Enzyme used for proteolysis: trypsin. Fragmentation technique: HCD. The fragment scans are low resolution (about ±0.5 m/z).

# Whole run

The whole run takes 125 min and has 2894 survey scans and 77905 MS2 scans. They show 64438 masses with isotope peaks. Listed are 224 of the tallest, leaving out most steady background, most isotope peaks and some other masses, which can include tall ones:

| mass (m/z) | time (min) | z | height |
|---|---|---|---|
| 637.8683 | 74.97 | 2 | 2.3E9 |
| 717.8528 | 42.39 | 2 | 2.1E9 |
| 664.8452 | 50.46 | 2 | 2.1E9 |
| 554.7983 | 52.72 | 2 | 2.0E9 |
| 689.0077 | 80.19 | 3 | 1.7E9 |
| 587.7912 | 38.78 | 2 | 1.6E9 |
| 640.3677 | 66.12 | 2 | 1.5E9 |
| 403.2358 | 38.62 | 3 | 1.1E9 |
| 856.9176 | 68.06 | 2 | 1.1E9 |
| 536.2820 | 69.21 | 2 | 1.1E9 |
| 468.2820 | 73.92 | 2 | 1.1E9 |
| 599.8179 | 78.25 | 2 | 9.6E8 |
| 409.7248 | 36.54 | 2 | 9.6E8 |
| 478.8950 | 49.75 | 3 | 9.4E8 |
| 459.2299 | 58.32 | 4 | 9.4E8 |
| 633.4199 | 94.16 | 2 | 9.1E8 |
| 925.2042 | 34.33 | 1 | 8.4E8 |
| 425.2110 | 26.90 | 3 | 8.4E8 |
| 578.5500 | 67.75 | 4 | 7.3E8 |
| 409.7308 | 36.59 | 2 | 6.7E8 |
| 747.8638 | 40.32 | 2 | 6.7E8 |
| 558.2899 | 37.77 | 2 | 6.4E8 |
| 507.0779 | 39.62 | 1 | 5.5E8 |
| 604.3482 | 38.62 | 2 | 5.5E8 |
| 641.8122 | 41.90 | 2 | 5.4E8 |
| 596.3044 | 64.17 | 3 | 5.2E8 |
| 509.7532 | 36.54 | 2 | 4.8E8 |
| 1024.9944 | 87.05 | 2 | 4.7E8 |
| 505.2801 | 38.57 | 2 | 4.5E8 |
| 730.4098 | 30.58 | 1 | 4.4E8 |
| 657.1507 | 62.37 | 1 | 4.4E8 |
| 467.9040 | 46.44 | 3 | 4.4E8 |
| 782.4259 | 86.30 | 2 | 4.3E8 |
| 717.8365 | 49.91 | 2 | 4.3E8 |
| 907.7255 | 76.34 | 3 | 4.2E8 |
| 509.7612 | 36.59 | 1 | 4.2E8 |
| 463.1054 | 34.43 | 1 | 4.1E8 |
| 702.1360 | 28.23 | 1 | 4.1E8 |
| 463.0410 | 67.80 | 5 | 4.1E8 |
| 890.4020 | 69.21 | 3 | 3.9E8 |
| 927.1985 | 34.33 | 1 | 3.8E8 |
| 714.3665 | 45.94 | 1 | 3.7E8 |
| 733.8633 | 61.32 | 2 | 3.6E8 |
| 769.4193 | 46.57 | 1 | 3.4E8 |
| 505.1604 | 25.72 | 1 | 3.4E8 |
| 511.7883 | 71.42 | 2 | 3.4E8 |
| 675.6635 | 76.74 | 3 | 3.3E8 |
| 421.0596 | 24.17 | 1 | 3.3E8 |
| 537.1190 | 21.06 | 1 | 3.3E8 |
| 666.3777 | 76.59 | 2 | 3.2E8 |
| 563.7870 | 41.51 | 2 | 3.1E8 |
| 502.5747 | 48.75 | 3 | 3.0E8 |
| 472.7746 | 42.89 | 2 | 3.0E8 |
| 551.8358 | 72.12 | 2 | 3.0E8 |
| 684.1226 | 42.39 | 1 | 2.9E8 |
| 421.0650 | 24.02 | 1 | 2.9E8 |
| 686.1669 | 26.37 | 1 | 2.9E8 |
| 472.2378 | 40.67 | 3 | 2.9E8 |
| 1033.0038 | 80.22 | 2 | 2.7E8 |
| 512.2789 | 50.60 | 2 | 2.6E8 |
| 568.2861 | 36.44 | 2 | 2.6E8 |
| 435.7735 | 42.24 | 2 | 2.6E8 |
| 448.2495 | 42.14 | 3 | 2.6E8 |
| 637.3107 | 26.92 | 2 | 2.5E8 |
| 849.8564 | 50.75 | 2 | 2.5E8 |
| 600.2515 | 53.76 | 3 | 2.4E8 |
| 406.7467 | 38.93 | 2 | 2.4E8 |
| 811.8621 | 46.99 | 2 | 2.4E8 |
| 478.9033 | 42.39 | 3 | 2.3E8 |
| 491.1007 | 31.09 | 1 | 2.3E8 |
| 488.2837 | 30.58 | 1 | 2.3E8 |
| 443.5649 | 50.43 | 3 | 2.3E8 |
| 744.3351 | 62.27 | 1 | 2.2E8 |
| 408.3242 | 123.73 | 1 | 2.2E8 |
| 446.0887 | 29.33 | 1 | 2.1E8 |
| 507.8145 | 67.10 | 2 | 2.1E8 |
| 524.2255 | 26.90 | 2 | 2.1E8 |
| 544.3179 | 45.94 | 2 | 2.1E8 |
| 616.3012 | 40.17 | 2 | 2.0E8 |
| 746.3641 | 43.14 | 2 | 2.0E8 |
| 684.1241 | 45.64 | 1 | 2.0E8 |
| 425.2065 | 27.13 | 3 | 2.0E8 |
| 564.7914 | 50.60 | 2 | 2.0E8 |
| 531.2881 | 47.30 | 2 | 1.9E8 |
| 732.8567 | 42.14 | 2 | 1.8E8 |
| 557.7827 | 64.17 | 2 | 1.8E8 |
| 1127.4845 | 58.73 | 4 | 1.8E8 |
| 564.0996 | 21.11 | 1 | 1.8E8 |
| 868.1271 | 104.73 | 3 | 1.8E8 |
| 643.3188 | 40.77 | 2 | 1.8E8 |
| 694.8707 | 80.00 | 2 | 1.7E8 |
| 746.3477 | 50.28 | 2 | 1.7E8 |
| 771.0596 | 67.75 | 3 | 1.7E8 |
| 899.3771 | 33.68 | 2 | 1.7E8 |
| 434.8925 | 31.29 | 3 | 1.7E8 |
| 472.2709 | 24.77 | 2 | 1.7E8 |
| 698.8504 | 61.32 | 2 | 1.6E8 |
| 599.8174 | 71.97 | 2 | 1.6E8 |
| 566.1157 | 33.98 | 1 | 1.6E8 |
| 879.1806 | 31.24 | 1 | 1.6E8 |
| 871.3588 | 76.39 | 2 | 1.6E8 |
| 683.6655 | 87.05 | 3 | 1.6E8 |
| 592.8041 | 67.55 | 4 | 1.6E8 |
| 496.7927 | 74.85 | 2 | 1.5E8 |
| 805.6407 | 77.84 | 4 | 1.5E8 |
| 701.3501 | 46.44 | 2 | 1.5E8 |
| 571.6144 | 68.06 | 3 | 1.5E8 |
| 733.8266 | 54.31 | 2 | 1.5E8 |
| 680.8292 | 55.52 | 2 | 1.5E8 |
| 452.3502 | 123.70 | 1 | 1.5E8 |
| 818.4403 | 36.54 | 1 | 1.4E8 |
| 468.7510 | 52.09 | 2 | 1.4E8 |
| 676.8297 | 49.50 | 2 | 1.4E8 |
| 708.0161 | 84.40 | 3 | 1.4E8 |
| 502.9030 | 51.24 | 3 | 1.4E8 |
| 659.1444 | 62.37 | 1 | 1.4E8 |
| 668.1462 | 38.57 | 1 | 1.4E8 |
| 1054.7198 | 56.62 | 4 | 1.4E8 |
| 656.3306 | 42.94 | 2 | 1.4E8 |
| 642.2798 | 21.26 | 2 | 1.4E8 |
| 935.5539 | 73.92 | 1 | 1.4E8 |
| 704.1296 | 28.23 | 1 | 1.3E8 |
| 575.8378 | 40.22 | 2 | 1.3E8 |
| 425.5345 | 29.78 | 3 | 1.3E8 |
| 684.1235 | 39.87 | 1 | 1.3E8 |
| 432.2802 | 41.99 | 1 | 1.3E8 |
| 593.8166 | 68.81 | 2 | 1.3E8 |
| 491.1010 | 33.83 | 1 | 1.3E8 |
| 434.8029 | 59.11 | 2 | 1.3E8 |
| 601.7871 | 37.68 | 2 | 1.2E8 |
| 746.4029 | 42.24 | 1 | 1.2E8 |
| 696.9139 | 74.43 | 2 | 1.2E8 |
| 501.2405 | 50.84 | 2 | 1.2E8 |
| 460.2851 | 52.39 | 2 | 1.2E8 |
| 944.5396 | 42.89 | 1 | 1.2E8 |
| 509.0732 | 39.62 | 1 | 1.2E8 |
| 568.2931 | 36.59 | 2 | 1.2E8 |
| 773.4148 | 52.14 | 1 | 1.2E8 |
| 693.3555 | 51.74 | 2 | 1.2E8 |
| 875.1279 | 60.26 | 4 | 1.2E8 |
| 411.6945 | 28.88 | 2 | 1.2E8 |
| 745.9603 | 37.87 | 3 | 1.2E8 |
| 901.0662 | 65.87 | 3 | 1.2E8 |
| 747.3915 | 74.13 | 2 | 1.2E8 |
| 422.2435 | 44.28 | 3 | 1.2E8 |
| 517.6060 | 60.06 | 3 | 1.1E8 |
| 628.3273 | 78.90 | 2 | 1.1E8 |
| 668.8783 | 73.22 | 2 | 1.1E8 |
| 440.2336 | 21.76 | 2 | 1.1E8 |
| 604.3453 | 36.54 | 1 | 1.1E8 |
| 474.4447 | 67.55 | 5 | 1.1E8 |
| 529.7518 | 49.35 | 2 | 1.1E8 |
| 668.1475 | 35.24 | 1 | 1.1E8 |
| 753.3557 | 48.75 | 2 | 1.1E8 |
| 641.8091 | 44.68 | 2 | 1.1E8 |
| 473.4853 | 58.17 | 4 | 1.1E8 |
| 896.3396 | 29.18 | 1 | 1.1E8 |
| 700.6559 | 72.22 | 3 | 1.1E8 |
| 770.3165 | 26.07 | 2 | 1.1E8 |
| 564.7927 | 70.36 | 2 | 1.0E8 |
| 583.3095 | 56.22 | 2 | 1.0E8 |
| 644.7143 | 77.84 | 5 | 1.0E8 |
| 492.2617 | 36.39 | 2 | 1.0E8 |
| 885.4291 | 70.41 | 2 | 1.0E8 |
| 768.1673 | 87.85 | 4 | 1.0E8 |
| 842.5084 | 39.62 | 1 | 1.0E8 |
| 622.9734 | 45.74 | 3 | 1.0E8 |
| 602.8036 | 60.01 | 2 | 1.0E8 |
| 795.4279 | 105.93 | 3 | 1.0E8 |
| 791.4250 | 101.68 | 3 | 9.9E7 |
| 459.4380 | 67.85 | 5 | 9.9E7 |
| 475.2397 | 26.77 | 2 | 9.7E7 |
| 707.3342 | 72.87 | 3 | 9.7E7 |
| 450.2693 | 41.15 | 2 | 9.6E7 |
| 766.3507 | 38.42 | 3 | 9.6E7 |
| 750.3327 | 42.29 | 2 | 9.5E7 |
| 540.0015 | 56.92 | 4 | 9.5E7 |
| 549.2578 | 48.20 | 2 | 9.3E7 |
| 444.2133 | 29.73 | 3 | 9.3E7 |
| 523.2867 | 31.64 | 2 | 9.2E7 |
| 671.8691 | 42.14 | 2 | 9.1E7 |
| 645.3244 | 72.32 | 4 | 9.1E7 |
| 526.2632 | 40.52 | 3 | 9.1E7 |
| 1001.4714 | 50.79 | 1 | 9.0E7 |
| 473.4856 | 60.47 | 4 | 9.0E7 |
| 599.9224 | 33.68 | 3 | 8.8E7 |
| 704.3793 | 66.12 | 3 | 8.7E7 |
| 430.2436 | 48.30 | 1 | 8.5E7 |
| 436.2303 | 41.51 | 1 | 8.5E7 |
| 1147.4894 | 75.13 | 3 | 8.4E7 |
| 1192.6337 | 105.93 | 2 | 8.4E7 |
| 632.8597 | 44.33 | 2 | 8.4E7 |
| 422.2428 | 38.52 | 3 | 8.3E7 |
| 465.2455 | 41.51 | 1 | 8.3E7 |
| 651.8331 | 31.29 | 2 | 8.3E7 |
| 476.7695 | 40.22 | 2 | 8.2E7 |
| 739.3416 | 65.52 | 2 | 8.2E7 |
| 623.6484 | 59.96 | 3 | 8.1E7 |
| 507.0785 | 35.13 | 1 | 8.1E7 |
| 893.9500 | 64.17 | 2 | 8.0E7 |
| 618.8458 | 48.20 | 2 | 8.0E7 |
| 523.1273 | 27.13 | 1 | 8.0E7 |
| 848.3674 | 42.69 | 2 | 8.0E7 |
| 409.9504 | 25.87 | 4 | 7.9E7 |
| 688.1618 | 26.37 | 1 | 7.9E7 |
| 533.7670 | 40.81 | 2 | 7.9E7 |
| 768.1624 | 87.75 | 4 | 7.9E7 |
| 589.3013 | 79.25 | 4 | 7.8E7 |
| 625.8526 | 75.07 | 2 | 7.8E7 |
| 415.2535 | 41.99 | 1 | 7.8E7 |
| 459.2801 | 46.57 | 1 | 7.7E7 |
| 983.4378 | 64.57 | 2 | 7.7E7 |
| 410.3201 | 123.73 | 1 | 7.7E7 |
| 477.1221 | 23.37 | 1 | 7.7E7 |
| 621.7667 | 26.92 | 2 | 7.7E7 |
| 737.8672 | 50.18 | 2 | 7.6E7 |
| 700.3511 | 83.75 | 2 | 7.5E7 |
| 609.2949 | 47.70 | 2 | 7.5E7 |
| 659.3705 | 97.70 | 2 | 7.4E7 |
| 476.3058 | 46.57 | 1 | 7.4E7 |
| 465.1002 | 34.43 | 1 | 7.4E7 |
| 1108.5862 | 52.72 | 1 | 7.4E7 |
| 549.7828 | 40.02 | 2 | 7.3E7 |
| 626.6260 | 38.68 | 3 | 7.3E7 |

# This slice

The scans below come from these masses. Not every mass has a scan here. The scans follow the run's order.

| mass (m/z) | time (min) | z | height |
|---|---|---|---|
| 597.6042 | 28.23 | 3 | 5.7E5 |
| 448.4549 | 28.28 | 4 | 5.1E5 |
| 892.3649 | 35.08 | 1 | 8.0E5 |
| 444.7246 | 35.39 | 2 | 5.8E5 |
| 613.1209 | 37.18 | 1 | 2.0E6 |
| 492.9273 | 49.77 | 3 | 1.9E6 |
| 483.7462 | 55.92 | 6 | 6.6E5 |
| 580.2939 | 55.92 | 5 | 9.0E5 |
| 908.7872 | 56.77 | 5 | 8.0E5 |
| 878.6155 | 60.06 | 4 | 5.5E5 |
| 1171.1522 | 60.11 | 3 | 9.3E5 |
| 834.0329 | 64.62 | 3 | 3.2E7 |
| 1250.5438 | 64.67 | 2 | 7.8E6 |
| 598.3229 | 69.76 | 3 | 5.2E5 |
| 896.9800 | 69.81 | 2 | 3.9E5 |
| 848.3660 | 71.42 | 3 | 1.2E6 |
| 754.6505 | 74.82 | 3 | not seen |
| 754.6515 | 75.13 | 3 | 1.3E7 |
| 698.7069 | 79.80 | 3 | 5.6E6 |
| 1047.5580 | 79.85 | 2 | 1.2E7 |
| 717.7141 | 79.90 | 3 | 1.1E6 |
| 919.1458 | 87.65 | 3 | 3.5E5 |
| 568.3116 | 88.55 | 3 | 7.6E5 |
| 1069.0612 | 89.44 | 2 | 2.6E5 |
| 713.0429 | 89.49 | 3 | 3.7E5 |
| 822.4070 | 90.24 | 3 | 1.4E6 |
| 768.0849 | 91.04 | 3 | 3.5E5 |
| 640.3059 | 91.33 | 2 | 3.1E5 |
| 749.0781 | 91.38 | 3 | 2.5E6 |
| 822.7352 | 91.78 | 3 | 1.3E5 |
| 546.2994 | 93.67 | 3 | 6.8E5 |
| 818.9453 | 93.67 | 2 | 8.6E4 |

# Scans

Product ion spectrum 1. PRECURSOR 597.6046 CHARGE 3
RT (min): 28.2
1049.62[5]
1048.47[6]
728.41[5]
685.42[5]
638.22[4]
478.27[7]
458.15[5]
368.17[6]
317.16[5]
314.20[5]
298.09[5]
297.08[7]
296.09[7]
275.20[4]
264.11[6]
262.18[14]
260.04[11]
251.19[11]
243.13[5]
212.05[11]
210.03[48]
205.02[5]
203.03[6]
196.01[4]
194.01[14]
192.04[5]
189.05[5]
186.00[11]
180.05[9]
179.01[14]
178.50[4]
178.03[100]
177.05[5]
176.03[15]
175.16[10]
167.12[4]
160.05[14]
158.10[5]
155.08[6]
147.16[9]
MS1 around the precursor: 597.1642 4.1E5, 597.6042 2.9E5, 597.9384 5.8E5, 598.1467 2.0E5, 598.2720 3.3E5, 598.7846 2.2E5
Identified fragments:
y1 +K 147.16
y2 +D 262.18
y4 +SE 478.27
y6 +HL 728.41
y8 +C(cam)C(cam) 1048.47
y11++ +GAV 638.22
b2 +KM 260.04
b2-NH3 243.13
b3-NH3 314.20
y8 13C 1049.62
Interpretation: KMANAGAVC(cam)C(cam)HLSEDK (prob. 0.90)

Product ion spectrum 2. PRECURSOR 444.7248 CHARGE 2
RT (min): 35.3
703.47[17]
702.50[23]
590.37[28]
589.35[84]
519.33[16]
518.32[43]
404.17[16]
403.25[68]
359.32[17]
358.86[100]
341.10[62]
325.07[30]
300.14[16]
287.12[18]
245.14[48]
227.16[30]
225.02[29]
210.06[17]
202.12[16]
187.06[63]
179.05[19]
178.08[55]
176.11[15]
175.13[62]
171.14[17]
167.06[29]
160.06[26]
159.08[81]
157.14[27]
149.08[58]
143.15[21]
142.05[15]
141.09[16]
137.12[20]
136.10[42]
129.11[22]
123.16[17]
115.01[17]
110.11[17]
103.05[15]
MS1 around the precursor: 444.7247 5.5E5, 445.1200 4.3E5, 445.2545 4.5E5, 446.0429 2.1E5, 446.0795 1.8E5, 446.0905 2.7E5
Identified fragments:
y1 +R 175.13
y3 +VE 403.25
y4 +D 518.32
y5 +A 589.35
y6 +L 702.50
b2 +DA 187.06
b3 +L 300.14
y1-H2O 157.14
a2 159.08
y3 13C 404.17
y4 13C 519.33
y5 13C 590.37
Interpretation: DALADVER (prob. 0.99)

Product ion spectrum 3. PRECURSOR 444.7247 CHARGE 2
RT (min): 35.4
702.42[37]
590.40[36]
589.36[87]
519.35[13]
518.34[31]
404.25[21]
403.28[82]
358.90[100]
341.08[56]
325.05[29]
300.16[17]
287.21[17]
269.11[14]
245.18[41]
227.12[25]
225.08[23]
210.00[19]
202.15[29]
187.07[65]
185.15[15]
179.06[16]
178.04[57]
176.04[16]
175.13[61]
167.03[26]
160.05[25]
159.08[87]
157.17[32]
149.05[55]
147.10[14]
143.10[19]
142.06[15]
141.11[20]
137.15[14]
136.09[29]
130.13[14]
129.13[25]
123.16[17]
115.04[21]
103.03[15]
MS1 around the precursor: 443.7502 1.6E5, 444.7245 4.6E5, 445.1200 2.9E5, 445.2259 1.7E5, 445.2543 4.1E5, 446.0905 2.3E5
Same precursor as scan 2 and at about the same time. Recurring here: that scan's b2, b3, y1, y3, y4, y5 and y6.
Identified fragments:
y1 +R 175.13
y3 +VE 403.28
y4 +D 518.34
y5 +A 589.36
y6 +L 702.42
b2 +DA 187.07
b3 +L 300.16
y1-H2O 157.17
y2-NH3 287.21
a2 159.08
y3 13C 404.25
y4 13C 519.35
y5 13C 590.40
Interpretation: DALADVER (prob. 0.99)

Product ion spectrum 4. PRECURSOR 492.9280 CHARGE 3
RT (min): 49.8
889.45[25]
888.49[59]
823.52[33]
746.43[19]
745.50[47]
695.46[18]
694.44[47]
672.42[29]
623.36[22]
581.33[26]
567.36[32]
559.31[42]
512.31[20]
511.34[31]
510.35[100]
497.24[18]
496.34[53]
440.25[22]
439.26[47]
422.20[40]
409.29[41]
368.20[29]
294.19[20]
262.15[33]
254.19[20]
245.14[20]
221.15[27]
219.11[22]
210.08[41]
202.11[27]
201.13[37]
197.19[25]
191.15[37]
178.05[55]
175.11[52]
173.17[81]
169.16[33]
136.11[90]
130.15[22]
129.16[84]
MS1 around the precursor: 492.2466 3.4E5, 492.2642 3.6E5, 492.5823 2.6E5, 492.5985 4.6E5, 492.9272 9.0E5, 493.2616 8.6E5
Identified fragments:
y1 +R 175.11
y2 +S 262.15
y3 +F 409.29
y4 +T 510.35
y5 +L 623.36
y6 +A 694.44
y7 +E 823.52
y2-NH3 245.14
y4 13C 511.34
y6 13C 695.46
Interpretation: AKEEPVEALTFSR (prob. 0.98)

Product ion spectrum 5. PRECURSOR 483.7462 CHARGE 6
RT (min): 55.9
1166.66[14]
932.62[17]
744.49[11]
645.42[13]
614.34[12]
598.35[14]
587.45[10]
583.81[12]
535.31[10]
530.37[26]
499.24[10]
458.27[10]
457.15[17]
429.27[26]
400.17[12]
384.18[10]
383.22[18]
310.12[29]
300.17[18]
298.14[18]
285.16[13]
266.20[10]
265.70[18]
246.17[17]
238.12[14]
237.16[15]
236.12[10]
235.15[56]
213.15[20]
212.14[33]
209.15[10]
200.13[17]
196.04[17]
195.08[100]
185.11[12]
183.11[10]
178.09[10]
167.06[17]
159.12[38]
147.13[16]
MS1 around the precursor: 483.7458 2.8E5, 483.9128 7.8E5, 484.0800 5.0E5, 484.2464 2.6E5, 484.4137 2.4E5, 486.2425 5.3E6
Identified fragments:
y1 +K 147.13
y2 +V 246.17
y3 +H 383.22
y4 +F 530.37
y4++ 265.70
y5 +D 645.42
y6 +V 744.49
y8 +ST 932.62
y9++ +H 535.31
y10 +P 1166.66
y10++ 583.81
b2-NH3 300.17
imm(W) 159.12
Interpretation: (cam)-QMDFWKPDSVAQIKPHSTVDFHVK (prob. 0.30); alternatively anything else (prob. 0.70)

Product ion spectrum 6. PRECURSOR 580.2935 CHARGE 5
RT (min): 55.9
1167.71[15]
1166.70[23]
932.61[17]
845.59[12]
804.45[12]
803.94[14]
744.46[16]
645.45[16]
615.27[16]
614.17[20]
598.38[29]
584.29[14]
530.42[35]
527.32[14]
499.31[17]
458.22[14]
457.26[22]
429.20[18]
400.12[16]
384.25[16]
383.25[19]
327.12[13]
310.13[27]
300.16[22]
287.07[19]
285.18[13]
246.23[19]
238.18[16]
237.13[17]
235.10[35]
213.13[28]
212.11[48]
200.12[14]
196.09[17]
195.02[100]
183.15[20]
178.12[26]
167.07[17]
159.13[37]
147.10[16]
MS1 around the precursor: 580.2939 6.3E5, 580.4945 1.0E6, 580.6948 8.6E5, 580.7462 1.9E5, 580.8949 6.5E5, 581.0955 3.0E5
Identified fragments:
y1 +K 147.10
y2 +V 246.23
y3 +H 383.25
y4 +F 530.42
y5 +D 645.45
y6 +V 744.46
y7 +T 845.59
y8 +S 932.61
y10 +PH 1166.70
y14++ 803.94
b2-NH3 300.16
imm(W) 159.13
y10 13C 1167.71
Interpretation: (cam)-QMDFWKPDSVAQIKPHSTVDFHVK (prob. 0.25); alternatively QM(cam)DFWKPDSVAQIKPHSTVDFHVK (prob. 0.05); alternatively anything else (prob. 0.70)

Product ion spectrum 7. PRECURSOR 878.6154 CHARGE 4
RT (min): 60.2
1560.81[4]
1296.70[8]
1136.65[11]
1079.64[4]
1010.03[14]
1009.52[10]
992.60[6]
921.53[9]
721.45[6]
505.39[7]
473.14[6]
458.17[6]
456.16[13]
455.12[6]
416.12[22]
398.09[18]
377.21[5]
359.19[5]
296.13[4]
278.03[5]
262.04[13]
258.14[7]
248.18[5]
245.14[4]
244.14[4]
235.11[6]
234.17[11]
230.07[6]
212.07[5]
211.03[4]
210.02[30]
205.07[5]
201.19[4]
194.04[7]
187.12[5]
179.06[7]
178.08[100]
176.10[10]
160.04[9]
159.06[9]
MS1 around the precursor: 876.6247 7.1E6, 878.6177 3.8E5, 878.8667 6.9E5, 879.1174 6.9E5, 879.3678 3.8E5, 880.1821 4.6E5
Identified fragments:
y2 +TK 248.18
y4 +KE 505.39
y6 +SE 721.45
y8 +AE 921.53
y9 +A 992.60
y10 +S 1079.64
y11 +G 1136.65
y12 +C(cam) 1296.70
y14 +TY 1560.81
y18++ 1009.52
b2 +NF 262.04
b2-H2O 244.14
a2 234.17
imm(W) 159.06
Interpretation: NFDAGWC(cam)SIGASNNPC(cam)AETYC(cam)GSAAESEKETK (prob. 0.90)

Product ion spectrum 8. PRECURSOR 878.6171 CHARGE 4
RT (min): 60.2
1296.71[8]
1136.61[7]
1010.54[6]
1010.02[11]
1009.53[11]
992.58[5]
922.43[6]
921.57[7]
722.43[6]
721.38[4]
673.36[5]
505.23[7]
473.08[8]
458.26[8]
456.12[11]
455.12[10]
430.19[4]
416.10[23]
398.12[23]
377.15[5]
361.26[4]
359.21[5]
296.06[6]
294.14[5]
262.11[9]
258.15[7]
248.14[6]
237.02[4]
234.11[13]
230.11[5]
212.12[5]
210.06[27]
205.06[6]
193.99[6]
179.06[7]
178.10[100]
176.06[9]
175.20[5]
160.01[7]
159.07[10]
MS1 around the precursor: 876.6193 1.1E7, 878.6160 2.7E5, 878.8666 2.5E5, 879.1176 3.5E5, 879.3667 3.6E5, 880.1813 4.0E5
The same precursor as scan 7 and at about the same time. Recurring here: that scan's b2, y2, y6, y8, y9, y11, y12 and y18++.
Identified fragments:
y2 +TK 248.14
y6 721.38
y6++ 361.26
y8 +AE 921.57
y9 +A 992.58
y11 +GS 1136.61
y12 +C(cam) 1296.71
y18++ 1009.53
b2 +NF 262.11
y2-H2O 230.11
b4-H2O 430.19
a2 234.11
imm(W) 159.07
Interpretation: NFDAGWC(cam)SIGASNNPC(cam)AETYC(cam)GSAAESEKETK (prob. 0.90)

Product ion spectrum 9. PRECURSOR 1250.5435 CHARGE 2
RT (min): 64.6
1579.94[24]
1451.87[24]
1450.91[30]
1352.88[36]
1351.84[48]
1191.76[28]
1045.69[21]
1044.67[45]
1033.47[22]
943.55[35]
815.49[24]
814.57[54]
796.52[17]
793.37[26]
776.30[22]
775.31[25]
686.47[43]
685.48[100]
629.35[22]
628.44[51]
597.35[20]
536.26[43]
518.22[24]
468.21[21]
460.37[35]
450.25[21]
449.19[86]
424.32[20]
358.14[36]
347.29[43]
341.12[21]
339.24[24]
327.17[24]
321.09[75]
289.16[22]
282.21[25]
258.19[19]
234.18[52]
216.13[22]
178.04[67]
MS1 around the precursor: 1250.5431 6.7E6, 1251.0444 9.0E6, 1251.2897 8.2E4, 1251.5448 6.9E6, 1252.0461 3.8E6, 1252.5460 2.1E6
Identified fragments:
y2 +SK 234.18
y3 +I 347.29
y4 +L 460.37
y6 +PA 628.44
y7 +G 685.48
y8 +E 814.57
y9 +E 943.55
y10 +T 1044.67
y11 +F 1191.76
y12 +C(cam) 1351.84
y13 +V 1450.91
y14 +E 1579.94
b2 +C(cam)C(cam) 321.09
b3 +Q 449.19
b4 +S 536.26
b6 +QE 793.37
y2-H2O 216.13
y8-H2O 796.52
b4-H2O 518.22
b6-H2O 775.31
b8-NH3 1033.47
b3 13C 450.25
y6 13C 629.35
y7 13C 686.47
y8 13C 815.49
y10 13C 1045.69
y12 13C 1352.88
y13 13C 1451.87
Interpretation: C(cam)C(cam)QSQEQEVC(cam)FTEEGPALISK (prob. 0.99)

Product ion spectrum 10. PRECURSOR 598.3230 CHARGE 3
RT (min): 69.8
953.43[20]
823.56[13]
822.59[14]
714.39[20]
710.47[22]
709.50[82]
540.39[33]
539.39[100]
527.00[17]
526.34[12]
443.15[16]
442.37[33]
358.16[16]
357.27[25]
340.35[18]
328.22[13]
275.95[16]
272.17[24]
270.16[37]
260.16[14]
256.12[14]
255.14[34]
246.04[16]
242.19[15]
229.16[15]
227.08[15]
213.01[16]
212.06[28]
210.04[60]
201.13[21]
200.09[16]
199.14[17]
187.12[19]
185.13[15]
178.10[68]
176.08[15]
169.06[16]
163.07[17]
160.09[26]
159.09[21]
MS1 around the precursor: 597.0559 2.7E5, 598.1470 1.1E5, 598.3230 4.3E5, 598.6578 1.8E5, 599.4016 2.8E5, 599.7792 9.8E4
Identified fragments:
y2 +PR 272.17
y4 +GL 442.37
y5 +P 539.39
y5++ 270.16
y7 +LG 709.50
y8 +I 822.59
b2 +ID 229.16
b7 714.39
b10-H2O 953.43
a2 201.13
y7 13C 710.47
Interpretation: IDDGQGQVSAILGPGLPR (prob. 0.90)

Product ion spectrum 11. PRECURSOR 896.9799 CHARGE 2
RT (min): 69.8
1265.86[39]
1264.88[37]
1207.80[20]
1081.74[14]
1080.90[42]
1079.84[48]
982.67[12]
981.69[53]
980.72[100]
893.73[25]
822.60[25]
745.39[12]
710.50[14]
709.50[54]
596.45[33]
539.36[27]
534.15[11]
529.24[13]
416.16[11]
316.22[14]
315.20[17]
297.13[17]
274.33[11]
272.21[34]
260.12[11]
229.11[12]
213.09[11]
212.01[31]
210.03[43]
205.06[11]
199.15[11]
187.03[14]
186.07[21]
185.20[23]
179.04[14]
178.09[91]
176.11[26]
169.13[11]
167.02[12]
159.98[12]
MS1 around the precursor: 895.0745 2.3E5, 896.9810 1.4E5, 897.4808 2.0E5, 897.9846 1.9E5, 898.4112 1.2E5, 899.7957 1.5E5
The same neutral mass as scan 10, in a different charge state and at about the same time. Recurring here: that scan's b2, y2, y5, y7 and y8.
Identified fragments:
y2 +PR 272.21
y5 +PGL 539.36
y6 +G 596.45
y7 +L 709.50
y8 +I 822.60
y9 +A 893.73
y10 +S 980.72
y11 +V 1079.84
y12 +Q 1207.80
y13 +G 1264.88
b2 +ID 229.11
b5 +DGQ 529.24
y7 13C 710.50
y10 13C 981.69
Interpretation: IDDGQGQVSAILGPGLPR (prob. 0.99)

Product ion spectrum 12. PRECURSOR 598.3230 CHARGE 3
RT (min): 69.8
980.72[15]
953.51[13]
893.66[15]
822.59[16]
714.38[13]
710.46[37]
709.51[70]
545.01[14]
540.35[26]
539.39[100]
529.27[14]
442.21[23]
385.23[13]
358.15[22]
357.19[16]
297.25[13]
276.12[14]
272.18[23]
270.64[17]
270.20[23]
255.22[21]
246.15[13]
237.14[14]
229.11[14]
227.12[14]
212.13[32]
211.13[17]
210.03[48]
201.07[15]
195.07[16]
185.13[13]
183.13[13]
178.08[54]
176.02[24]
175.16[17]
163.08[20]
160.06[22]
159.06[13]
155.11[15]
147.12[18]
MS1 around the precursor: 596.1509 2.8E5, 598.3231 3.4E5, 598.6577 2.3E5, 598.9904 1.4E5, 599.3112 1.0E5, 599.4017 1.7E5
The same precursor as scan 10 and at about the same time. The peaks in common include that scan's b2, b7, y2, y5, y5++, y7 and y8.
Identified fragments:
y1 +R 175.16
y2 +P 272.18
y3 +L 385.23
y5 +PG 539.39
y5++ 270.20
y7 +LG 709.51
y8 +I 822.59
y9 +A 893.66
y10 +S 980.72
b2 +ID 229.11
b5 +DGQ 529.27
b7 +GQ 714.38
y2-NH3 255.22
b10-H2O 953.51
y7 13C 710.46
Interpretation: IDDGQGQVSAILGPGLPR (prob. 0.99)

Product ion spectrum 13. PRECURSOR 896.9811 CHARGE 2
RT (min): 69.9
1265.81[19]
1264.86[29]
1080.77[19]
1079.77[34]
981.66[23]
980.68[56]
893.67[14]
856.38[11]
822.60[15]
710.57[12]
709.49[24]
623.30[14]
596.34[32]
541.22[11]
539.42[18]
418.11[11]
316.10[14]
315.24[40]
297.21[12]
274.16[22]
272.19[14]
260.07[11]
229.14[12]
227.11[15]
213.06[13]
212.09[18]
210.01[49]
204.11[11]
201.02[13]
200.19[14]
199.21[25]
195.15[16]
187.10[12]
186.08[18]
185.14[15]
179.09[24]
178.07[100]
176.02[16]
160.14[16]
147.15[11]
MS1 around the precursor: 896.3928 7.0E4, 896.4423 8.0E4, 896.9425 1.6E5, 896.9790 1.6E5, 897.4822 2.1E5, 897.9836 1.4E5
Same neutral mass as scan 10, at another charge and at about the same time. Recurring here: that scan's b2, y2, y5, y7 and y8.
Identified fragments:
y2 +PR 272.19
y5 +PGL 539.42
y6 +G 596.34
y7 +L 709.49
y8 +I 822.60
y9 +A 893.67
y10 +S 980.68
y11 +V 1079.77
y13 +GQ 1264.86
b2 +ID 229.14
y7 13C 710.57
y10 13C 981.66
y11 13C 1080.77
y13 13C 1265.81
Interpretation: IDDGQGQVSAILGPGLPR (prob. 0.99)

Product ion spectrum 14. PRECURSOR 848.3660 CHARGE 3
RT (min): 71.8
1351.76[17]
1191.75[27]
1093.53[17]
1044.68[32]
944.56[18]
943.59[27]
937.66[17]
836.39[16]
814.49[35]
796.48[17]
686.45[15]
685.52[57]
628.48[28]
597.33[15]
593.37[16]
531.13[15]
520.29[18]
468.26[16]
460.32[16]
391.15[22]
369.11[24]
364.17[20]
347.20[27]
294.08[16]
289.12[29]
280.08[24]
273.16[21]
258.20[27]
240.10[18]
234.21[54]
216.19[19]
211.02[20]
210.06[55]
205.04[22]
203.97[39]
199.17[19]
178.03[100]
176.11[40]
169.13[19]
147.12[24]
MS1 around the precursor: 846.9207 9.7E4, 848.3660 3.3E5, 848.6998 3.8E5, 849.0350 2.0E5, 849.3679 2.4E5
Relative to scan 9, this peptide measures about 43.00 Da heavier. Shared peaks include scan 9's y4, y6, y7, y8, y9, y10, y11 and y12. Moved by the same mass: that scan's b2 to 364.17, b6 to 836.39.
Identified fragments:
y1 +K 147.12
y2 +S 234.21
y3 +I 347.20
y4 +L 460.32
y6 +PA 628.48
y7 +G 685.52
y8 +E 814.49
y9 +E 943.59
y10 +T 1044.68
y11 +F 1191.75
y12 +C(cam) 1351.76
b1 +(carb)-C(cam) 203.97
b2 +C(cam) 364.17
b6 836.39
b8 +QE 1093.53
y2-H2O 216.19
y8-H2O 796.48
a1 176.11
y7 13C 686.45
y9 13C 944.56
Interpretation: (carb)-C(cam)C(cam)QSQEQEVC(cam)FTEEGPALISK (prob. 0.90)

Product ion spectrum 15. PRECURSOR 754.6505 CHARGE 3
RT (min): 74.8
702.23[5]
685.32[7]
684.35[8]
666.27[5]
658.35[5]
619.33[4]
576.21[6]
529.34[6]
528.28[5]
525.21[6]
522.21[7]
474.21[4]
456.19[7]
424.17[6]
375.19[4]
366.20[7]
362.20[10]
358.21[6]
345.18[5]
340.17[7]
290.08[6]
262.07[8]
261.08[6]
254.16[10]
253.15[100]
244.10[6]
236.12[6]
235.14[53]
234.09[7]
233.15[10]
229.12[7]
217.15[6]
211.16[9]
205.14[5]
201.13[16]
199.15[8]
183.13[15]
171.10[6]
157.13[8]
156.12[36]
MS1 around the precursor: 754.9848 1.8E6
Identified fragments:
y1 +H 156.12
y2 +P 253.15
y3 +I 366.20
y4 +Y 529.34
y5 +E 658.35
b2 +EV 229.12
b3 +E 358.21
b5 +C(cam)T 619.33
y2-H2O 235.14
b2-H2O 211.16
b3-H2O 340.17
a2 201.13
Interpretation: EVEC(cam)TTYSEIC(cam)TMEYIPH (prob. 0.80); alternatively EVEC(cam)TTYSEIC(cam)TMEYLPH (prob. 0.10)

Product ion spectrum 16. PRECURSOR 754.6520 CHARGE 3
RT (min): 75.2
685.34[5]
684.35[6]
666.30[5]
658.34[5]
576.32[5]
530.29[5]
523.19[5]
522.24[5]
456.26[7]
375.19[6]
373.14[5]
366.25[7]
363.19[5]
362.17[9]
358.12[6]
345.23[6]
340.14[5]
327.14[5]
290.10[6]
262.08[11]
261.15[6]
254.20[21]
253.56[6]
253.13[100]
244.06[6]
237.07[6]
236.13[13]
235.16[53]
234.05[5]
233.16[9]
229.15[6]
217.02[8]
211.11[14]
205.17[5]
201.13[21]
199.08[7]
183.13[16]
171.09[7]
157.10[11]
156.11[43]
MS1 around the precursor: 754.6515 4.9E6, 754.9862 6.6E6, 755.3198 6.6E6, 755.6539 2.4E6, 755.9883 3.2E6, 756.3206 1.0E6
Identified fragments:
y1 +H 156.11
y2 +P 253.13
y3 +I 366.25
y5 +EY 658.34
b2 +EV 229.15
b3 +E 358.12
y2-H2O 235.16
b2-H2O 211.11
b3-H2O 340.14
a2 201.13
Interpretation: EVEC(cam)TTYSEIC(cam)TMEYIPH (prob. 0.80); alternatively EVEC(cam)TTYSEIC(cam)TMEYLPH (prob. 0.10)

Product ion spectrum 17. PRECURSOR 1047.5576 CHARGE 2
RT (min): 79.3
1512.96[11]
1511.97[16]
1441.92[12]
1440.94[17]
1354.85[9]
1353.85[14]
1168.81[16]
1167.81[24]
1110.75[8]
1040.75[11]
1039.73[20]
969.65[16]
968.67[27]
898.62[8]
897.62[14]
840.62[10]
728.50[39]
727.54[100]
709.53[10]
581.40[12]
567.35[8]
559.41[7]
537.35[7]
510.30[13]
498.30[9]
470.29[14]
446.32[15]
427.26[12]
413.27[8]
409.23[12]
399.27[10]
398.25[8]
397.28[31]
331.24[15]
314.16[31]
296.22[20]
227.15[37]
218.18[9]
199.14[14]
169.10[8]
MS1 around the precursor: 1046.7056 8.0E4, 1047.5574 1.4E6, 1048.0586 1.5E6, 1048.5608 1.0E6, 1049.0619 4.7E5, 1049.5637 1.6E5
Identified fragments:
y2 +AK 218.18
y3 +L 331.24
y4 +D 446.32
y5 +L 559.41
y7 +PA 727.54
y8 +L 840.62
y9 +G 897.62
y10 +A 968.67
y11 +A 1039.73
y12 +A 1110.75
y13 +G 1167.81
y15 +GE 1353.85
y16 +S 1440.94
y17 +A 1511.97
b5 470.29
y7-H2O 709.53
y7 13C 728.50
y9 13C 898.62
y11 13C 1040.75
y13 13C 1168.81
y15 13C 1354.85
y16 13C 1441.92
y17 13C 1512.96
Interpretation: GVPESLASGEGAAAGLPALDLAK (prob. 0.99)

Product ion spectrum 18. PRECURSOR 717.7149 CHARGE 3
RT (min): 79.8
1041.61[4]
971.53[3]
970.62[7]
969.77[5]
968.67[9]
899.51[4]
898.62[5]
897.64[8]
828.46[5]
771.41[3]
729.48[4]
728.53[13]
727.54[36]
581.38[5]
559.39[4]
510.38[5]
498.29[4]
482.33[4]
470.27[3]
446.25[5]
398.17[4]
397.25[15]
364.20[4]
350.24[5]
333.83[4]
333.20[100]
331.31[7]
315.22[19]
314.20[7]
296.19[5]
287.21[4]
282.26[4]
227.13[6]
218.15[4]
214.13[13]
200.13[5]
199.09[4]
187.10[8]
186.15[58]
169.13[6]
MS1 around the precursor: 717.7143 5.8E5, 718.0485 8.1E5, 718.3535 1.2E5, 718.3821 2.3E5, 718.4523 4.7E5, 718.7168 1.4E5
Identified fragments:
y2 +AK 218.15
y3 +L 331.31
y4 +D 446.25
y5 +L 559.39
y7 +PA 727.54
y9 +GL 897.64
y10 +A 968.67
b2 +(cam)-GV 214.13
b11 1041.61
a2 186.15
y7 13C 728.53
y9 13C 898.62
Interpretation: (cam)-GVPESLASGEGAAAGLPALDLAK (prob. 0.40); alternatively anything else (prob. 0.60)

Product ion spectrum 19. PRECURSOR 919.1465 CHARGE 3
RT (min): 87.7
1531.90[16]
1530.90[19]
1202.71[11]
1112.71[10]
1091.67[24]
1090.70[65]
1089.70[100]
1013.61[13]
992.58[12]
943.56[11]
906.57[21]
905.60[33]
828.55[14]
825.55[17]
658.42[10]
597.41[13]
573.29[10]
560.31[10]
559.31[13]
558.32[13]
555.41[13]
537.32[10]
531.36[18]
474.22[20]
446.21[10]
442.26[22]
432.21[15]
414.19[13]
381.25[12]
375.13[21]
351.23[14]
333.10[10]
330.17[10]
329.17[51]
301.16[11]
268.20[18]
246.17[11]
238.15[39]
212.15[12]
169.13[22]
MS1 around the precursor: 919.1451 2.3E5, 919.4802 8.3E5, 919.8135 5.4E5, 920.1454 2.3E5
Identified fragments:
y4 432.21
y5 +V 531.36
y8 +PNY 905.60
y9 +S 992.58
y10 +P 1089.70
y11 +L 1202.71
y14 +PAC(cam) 1530.90
b6 555.41
b10 1013.61
b11 +V 1112.71
b6-H2O 537.32
y8 13C 906.57
y10 13C 1090.70
y14 13C 1531.90
Interpretation: LSSPAVITDEVIPAC(cam)LPSPNYVVADK (prob. 0.90)

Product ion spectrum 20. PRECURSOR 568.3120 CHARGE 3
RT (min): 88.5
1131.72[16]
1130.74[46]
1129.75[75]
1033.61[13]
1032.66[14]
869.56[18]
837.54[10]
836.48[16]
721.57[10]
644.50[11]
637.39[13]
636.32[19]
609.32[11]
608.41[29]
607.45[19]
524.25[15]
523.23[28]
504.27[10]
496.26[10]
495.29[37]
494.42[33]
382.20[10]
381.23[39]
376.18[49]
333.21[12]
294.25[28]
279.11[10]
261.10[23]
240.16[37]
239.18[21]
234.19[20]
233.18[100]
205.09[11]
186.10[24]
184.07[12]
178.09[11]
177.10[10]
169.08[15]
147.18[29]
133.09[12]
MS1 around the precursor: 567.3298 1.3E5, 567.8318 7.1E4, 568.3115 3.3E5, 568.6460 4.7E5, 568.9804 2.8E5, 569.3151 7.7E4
Identified fragments:
y1 +K 147.18
y2 +F 294.25
y3 +S 381.23
y4 +L 494.42
y5 +L 607.45
y7 +DF 869.56
y8 +Y 1032.66
y9 +P 1129.75
b2 +LF 261.10
a2 233.18
y3 13C 382.20
y9 13C 1130.74
Interpretation: LFGQKPYDFLLSFK (prob. 0.99)

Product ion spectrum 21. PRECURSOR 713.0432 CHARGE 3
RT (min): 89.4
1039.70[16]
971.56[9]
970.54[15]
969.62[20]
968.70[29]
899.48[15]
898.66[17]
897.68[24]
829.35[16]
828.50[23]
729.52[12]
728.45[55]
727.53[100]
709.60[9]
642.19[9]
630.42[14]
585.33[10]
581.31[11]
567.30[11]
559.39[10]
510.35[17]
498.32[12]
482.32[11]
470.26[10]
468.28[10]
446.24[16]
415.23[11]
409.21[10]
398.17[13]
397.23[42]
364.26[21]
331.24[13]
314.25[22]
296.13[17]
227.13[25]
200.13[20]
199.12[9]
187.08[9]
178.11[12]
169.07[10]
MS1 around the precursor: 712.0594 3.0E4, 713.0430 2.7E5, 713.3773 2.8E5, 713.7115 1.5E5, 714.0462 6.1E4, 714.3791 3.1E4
Identified fragments:
y3 +LAK 331.24
y4 +D 446.24
y5 +L 559.39
y6 +A 630.42
y7 +P 727.53
y7++ 364.26
y9 +GL 897.68
y10 +A 968.70
y11 +A 1039.70
b13++ 585.33
y3-NH3 314.25
y7-H2O 709.60
b2 or y2-H2O 200.13
y7 13C 728.45
y9 13C 898.66
Interpretation: (carb)-GVPESLASGEGAAAGLPALDLAK (prob. 0.25); alternatively anything else (prob. 0.75)

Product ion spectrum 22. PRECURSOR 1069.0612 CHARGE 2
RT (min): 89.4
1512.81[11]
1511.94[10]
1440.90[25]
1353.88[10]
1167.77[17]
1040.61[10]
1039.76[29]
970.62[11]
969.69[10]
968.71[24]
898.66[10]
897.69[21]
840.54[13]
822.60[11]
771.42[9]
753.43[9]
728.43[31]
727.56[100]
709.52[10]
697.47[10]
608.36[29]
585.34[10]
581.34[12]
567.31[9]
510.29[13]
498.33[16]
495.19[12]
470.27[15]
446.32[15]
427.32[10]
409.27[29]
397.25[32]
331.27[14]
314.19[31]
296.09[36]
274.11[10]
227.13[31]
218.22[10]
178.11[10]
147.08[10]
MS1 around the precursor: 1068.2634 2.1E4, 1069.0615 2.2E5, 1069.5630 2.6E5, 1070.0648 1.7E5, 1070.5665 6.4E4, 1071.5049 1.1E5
Identified fragments: no assignments
Interpretation: not identified

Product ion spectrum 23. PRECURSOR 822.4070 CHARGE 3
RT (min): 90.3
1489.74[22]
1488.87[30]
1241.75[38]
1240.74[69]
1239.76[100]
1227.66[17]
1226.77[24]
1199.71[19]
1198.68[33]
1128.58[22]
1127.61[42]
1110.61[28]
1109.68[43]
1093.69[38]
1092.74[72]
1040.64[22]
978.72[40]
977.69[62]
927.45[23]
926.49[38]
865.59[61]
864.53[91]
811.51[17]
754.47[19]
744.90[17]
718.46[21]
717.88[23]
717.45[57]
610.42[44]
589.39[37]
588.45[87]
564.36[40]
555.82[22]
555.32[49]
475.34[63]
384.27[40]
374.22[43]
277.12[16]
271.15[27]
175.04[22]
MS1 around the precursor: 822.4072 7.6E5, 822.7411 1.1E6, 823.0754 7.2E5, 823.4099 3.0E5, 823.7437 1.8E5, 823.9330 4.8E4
Identified fragments:
y1 +R 175.04
y4 +GAA 374.22
y5 +T 475.34
y6 +L 588.45
y7 +E 717.45
y8 +F 864.53
y9 +I 977.69
y10 +D 1092.74
y11 +F 1239.76
b2 +NR 271.15
b3 +I 384.27
b5 +PE 610.42
b7 +SG 754.47
b8 +G 811.51
b9 +D 926.49
b10 +N 1040.64
b11 +S 1127.61
b11++ 564.36
b12 +V 1226.77
b14 +FD 1488.87
b14++ 744.90
b11-H2O++ 555.32
y6 13C 589.39
y8 13C 865.59
b9 13C 927.45
y9 13C 978.72
y10 13C 1093.69
b11 13C 1128.58
b12 13C 1227.66
y11 13C 1240.74
b14 13C 1489.74
Interpretation: NRIPESGGDNSVFDIFELTGAAR (prob. 0.50); alternatively NRLPESGGDNSVFDIFELTGAAR (prob. 0.50)

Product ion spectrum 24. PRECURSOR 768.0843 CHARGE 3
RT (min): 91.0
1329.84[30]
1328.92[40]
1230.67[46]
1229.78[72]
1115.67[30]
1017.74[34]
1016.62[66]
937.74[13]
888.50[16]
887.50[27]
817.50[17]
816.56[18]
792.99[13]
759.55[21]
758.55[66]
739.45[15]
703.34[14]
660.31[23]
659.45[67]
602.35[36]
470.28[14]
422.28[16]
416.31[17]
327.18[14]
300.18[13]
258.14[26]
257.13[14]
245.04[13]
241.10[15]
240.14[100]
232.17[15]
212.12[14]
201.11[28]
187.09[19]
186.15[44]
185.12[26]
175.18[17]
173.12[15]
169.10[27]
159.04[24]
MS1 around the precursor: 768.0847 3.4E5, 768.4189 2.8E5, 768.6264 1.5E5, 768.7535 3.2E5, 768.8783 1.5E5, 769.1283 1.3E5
Identified fragments:
y1 +R 175.18
y2 +G 232.17
y3++ +L 173.12
y4 +A 416.31
y6 +GE 602.35
y7 +G 659.45
y8 +V 758.55
y9 +E 887.50
y10 +E 1016.62
y11 +V 1115.67
y12 +N 1229.78
y13 +V 1328.92
y15++ +AK(cam) 792.99
b2 +AS 159.04
b3 +V 258.14
b4++ +I 186.15
b3-H2O 240.14
y7 13C 660.31
y8 13C 759.55
y9 13C 888.50
y10 13C 1017.74
y12 13C 1230.67
y13 13C 1329.84
Interpretation: ASVISLFAK(cam)VNVEEVGGEALGR (prob. 0.30); alternatively ASVLSLFAK(cam)VNVEEVGGEALGR (prob. 0.30); alternatively ASVISLFAKVNVE(cam)EVGGEALGR (prob. 0.10); alternatively anything else (prob. 0.30)

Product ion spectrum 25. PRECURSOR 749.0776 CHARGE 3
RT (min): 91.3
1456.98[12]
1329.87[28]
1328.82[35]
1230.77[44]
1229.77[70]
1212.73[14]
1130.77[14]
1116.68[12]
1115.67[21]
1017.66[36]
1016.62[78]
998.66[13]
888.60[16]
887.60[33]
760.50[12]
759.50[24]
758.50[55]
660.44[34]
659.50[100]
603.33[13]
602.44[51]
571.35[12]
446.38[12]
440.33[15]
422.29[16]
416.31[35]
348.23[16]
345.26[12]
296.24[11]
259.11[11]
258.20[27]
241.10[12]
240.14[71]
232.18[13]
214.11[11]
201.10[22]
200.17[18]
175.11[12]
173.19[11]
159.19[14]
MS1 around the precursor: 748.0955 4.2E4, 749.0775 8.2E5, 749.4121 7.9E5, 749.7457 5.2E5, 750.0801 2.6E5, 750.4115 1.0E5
Identified fragments:
y1 +R 175.11
y2 +G 232.18
y3 +L 345.26
y3++ 173.19
y4 +A 416.31
y6 +GE 602.44
y7 +G 659.50
y8 +V 758.50
y9 +E 887.60
y10 +E 1016.62
y11 +V 1115.67
y13 +VN 1328.82
y14 +K 1456.98
b2 +AS 159.19
b3 +V 258.20
b6 +ISL 571.35
b11 1130.77
b3-H2O 240.14
b5-H2O 440.33
y12 or b12 1229.77
y6 13C 603.33
y7 13C 660.44
y8 13C 759.50
y9 13C 888.60
y10 13C 1017.66
y11 13C 1116.68
y13 13C 1329.87
Interpretation: ASVISLFAKVNVEEVGGEALGR (prob. 0.50); alternatively ASVLSLFAKVNVEEVGGEALGR (prob. 0.50)

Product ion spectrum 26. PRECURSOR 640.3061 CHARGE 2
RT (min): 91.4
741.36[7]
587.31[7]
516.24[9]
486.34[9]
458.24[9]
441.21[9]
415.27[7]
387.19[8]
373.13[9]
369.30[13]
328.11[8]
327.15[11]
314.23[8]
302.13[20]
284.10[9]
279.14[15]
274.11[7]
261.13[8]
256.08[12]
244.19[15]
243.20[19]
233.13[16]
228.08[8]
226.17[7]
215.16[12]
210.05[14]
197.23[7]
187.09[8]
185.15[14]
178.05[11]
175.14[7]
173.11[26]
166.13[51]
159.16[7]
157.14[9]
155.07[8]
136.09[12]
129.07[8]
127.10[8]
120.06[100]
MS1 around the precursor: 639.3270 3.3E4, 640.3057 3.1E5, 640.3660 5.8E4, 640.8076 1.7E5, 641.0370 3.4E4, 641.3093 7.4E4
Identified fragments:
y1 +F 166.13
y2 +I 279.14
b2 +GD 173.11
b3 +E 302.13
b4 +L 415.27
b5 +A 486.34
y2-H2O 261.13
b2-H2O 155.07
b3-H2O 284.10
b8-H2O 741.36
a3 274.11
a4 387.19
a5 458.24
imm(F) 120.06
Interpretation: GDELADSALEIF (prob. 0.99)

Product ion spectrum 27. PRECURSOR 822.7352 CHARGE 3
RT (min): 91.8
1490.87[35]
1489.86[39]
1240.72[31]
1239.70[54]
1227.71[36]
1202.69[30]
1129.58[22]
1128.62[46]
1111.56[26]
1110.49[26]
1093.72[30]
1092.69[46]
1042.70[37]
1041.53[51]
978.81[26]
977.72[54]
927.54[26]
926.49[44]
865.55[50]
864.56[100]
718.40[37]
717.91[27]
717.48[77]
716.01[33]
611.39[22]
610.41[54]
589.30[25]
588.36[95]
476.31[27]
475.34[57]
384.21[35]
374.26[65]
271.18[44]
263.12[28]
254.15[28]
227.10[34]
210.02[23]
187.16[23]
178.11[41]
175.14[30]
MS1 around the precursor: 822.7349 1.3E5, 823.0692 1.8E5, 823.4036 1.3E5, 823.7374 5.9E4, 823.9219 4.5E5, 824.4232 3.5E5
Identified fragments:
y1 +R 175.14
y4 +GAA 374.26
y5 +T 475.34
y6 +L 588.36
y7 +E 717.48
y8 +F 864.56
y9 +I 977.72
y10 +D 1092.69
y11 +F 1239.70
b2 +NR 271.18
b3 +I 384.21
b5 +PE 610.41
b9 926.49
b10 +N(deam) 1041.53
b11 +S 1128.62
b12 +V 1227.71
b14 +FD 1489.86
b2-NH3 254.15
y6 13C 589.30
b5 13C 611.39
y8 13C 865.55
b9 13C 927.54
y9 13C 978.81
b10 13C 1042.70
y10 13C 1093.72
b11 13C 1129.58
y11 13C 1240.72
b14 13C 1490.87
Interpretation: NRIPESGGDN(deam)SVFDIFELTGAAR (prob. 0.50); alternatively NRLPESGGDN(deam)SVFDIFELTGAAR (prob. 0.50)

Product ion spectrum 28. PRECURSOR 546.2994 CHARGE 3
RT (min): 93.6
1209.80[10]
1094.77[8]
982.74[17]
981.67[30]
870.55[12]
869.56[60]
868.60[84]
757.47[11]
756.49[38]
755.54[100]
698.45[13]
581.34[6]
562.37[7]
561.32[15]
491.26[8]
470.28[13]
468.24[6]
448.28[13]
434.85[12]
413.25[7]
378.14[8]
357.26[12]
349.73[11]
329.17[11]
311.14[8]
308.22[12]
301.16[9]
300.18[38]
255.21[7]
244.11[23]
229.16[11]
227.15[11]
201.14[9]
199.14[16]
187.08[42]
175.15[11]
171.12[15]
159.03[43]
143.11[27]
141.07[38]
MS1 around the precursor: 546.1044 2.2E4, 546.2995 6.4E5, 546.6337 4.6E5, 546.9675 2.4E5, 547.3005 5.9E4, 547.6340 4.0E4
Identified fragments:
y1 +R 175.15
y3 +C(cam)I 448.28
y4 +L 561.32
y5 +H 698.45
y5++ 349.73
y6 +G 755.54
y7 +I 868.60
y7++ 434.85
y8 +I 981.67
y8++ 491.26
y9 +L 1094.77
y10 +D 1209.80
b2 +GE 187.08
b3 +G 244.11
b4 +L 357.26
b10++ 470.28
b3-NH3 227.15
a2 159.03
y4 13C 562.37
y6 13C 756.49
y8 13C 982.74
Interpretation: GEGLADLIIGHLC(cam)IR (prob. 0.99)

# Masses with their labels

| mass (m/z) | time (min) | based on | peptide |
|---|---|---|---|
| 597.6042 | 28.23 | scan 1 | KMANAGAVC(cam)C(cam)HLSEDK |
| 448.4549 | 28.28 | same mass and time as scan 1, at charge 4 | KMANAGAVC(cam)C(cam)HLSEDK |
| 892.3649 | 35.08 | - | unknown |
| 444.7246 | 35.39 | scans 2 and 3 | DALADVER |
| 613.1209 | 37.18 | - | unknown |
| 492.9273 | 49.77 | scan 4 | AKEEPVEALTFSR |
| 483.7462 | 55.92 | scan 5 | (cam)-QMDFWKPDSVAQIKPHSTVDFHVK (only a guess) |
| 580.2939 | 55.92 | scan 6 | (cam)-QMDFWKPDSVAQIKPHSTVDFHVK (only a guess) |
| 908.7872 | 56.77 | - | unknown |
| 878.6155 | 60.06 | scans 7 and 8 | NFDAGWC(cam)SIGASNNPC(cam)AETYC(cam)GSAAESEKETK |
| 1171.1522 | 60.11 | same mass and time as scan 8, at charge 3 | NFDAGWC(cam)SIGASNNPC(cam)AETYC(cam)GSAAESEKETK |
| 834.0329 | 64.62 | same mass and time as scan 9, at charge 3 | C(cam)C(cam)QSQEQEVC(cam)FTEEGPALISK |
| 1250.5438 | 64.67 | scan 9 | C(cam)C(cam)QSQEQEVC(cam)FTEEGPALISK |
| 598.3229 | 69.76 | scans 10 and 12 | IDDGQGQVSAILGPGLPR |
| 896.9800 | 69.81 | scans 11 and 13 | IDDGQGQVSAILGPGLPR |
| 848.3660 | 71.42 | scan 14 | (carb)-C(cam)C(cam)QSQEQEVC(cam)FTEEGPALISK |
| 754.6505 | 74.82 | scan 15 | EVEC(cam)TTYSEIC(cam)TMEYIPH (I or L uncertain) |
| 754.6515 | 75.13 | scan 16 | EVEC(cam)TTYSEIC(cam)TMEYIPH (I or L uncertain) |
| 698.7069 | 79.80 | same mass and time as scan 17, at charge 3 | GVPESLASGEGAAAGLPALDLAK |
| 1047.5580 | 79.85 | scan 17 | GVPESLASGEGAAAGLPALDLAK |
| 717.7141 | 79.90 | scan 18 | (cam)-GVPESLASGEGAAAGLPALDLAK (only a guess) |
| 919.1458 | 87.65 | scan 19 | LSSPAVITDEVIPAC(cam)LPSPNYVVADK |
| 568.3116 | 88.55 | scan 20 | LFGQKPYDFLLSFK |
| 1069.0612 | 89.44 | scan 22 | unknown |
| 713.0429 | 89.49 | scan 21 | (carb)-GVPESLASGEGAAAGLPALDLAK (only a guess) |
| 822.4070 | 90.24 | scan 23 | NRIPESGGDNSVFDIFELTGAAR (I or L uncertain) |
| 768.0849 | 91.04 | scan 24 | ASVISLFAK(cam)VNVEEVGGEALGR (only a guess) |
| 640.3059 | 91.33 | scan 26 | GDELADSALEIF |
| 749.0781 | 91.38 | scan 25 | ASVISLFAKVNVEEVGGEALGR (I or L uncertain) |
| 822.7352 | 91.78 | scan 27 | NRIPESGGDN(deam)SVFDIFELTGAAR (I or L uncertain) |
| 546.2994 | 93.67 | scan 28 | GEGLADLIIGHLC(cam)IR |
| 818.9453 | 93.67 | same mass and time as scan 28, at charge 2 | GEGLADLIIGHLC(cam)IR |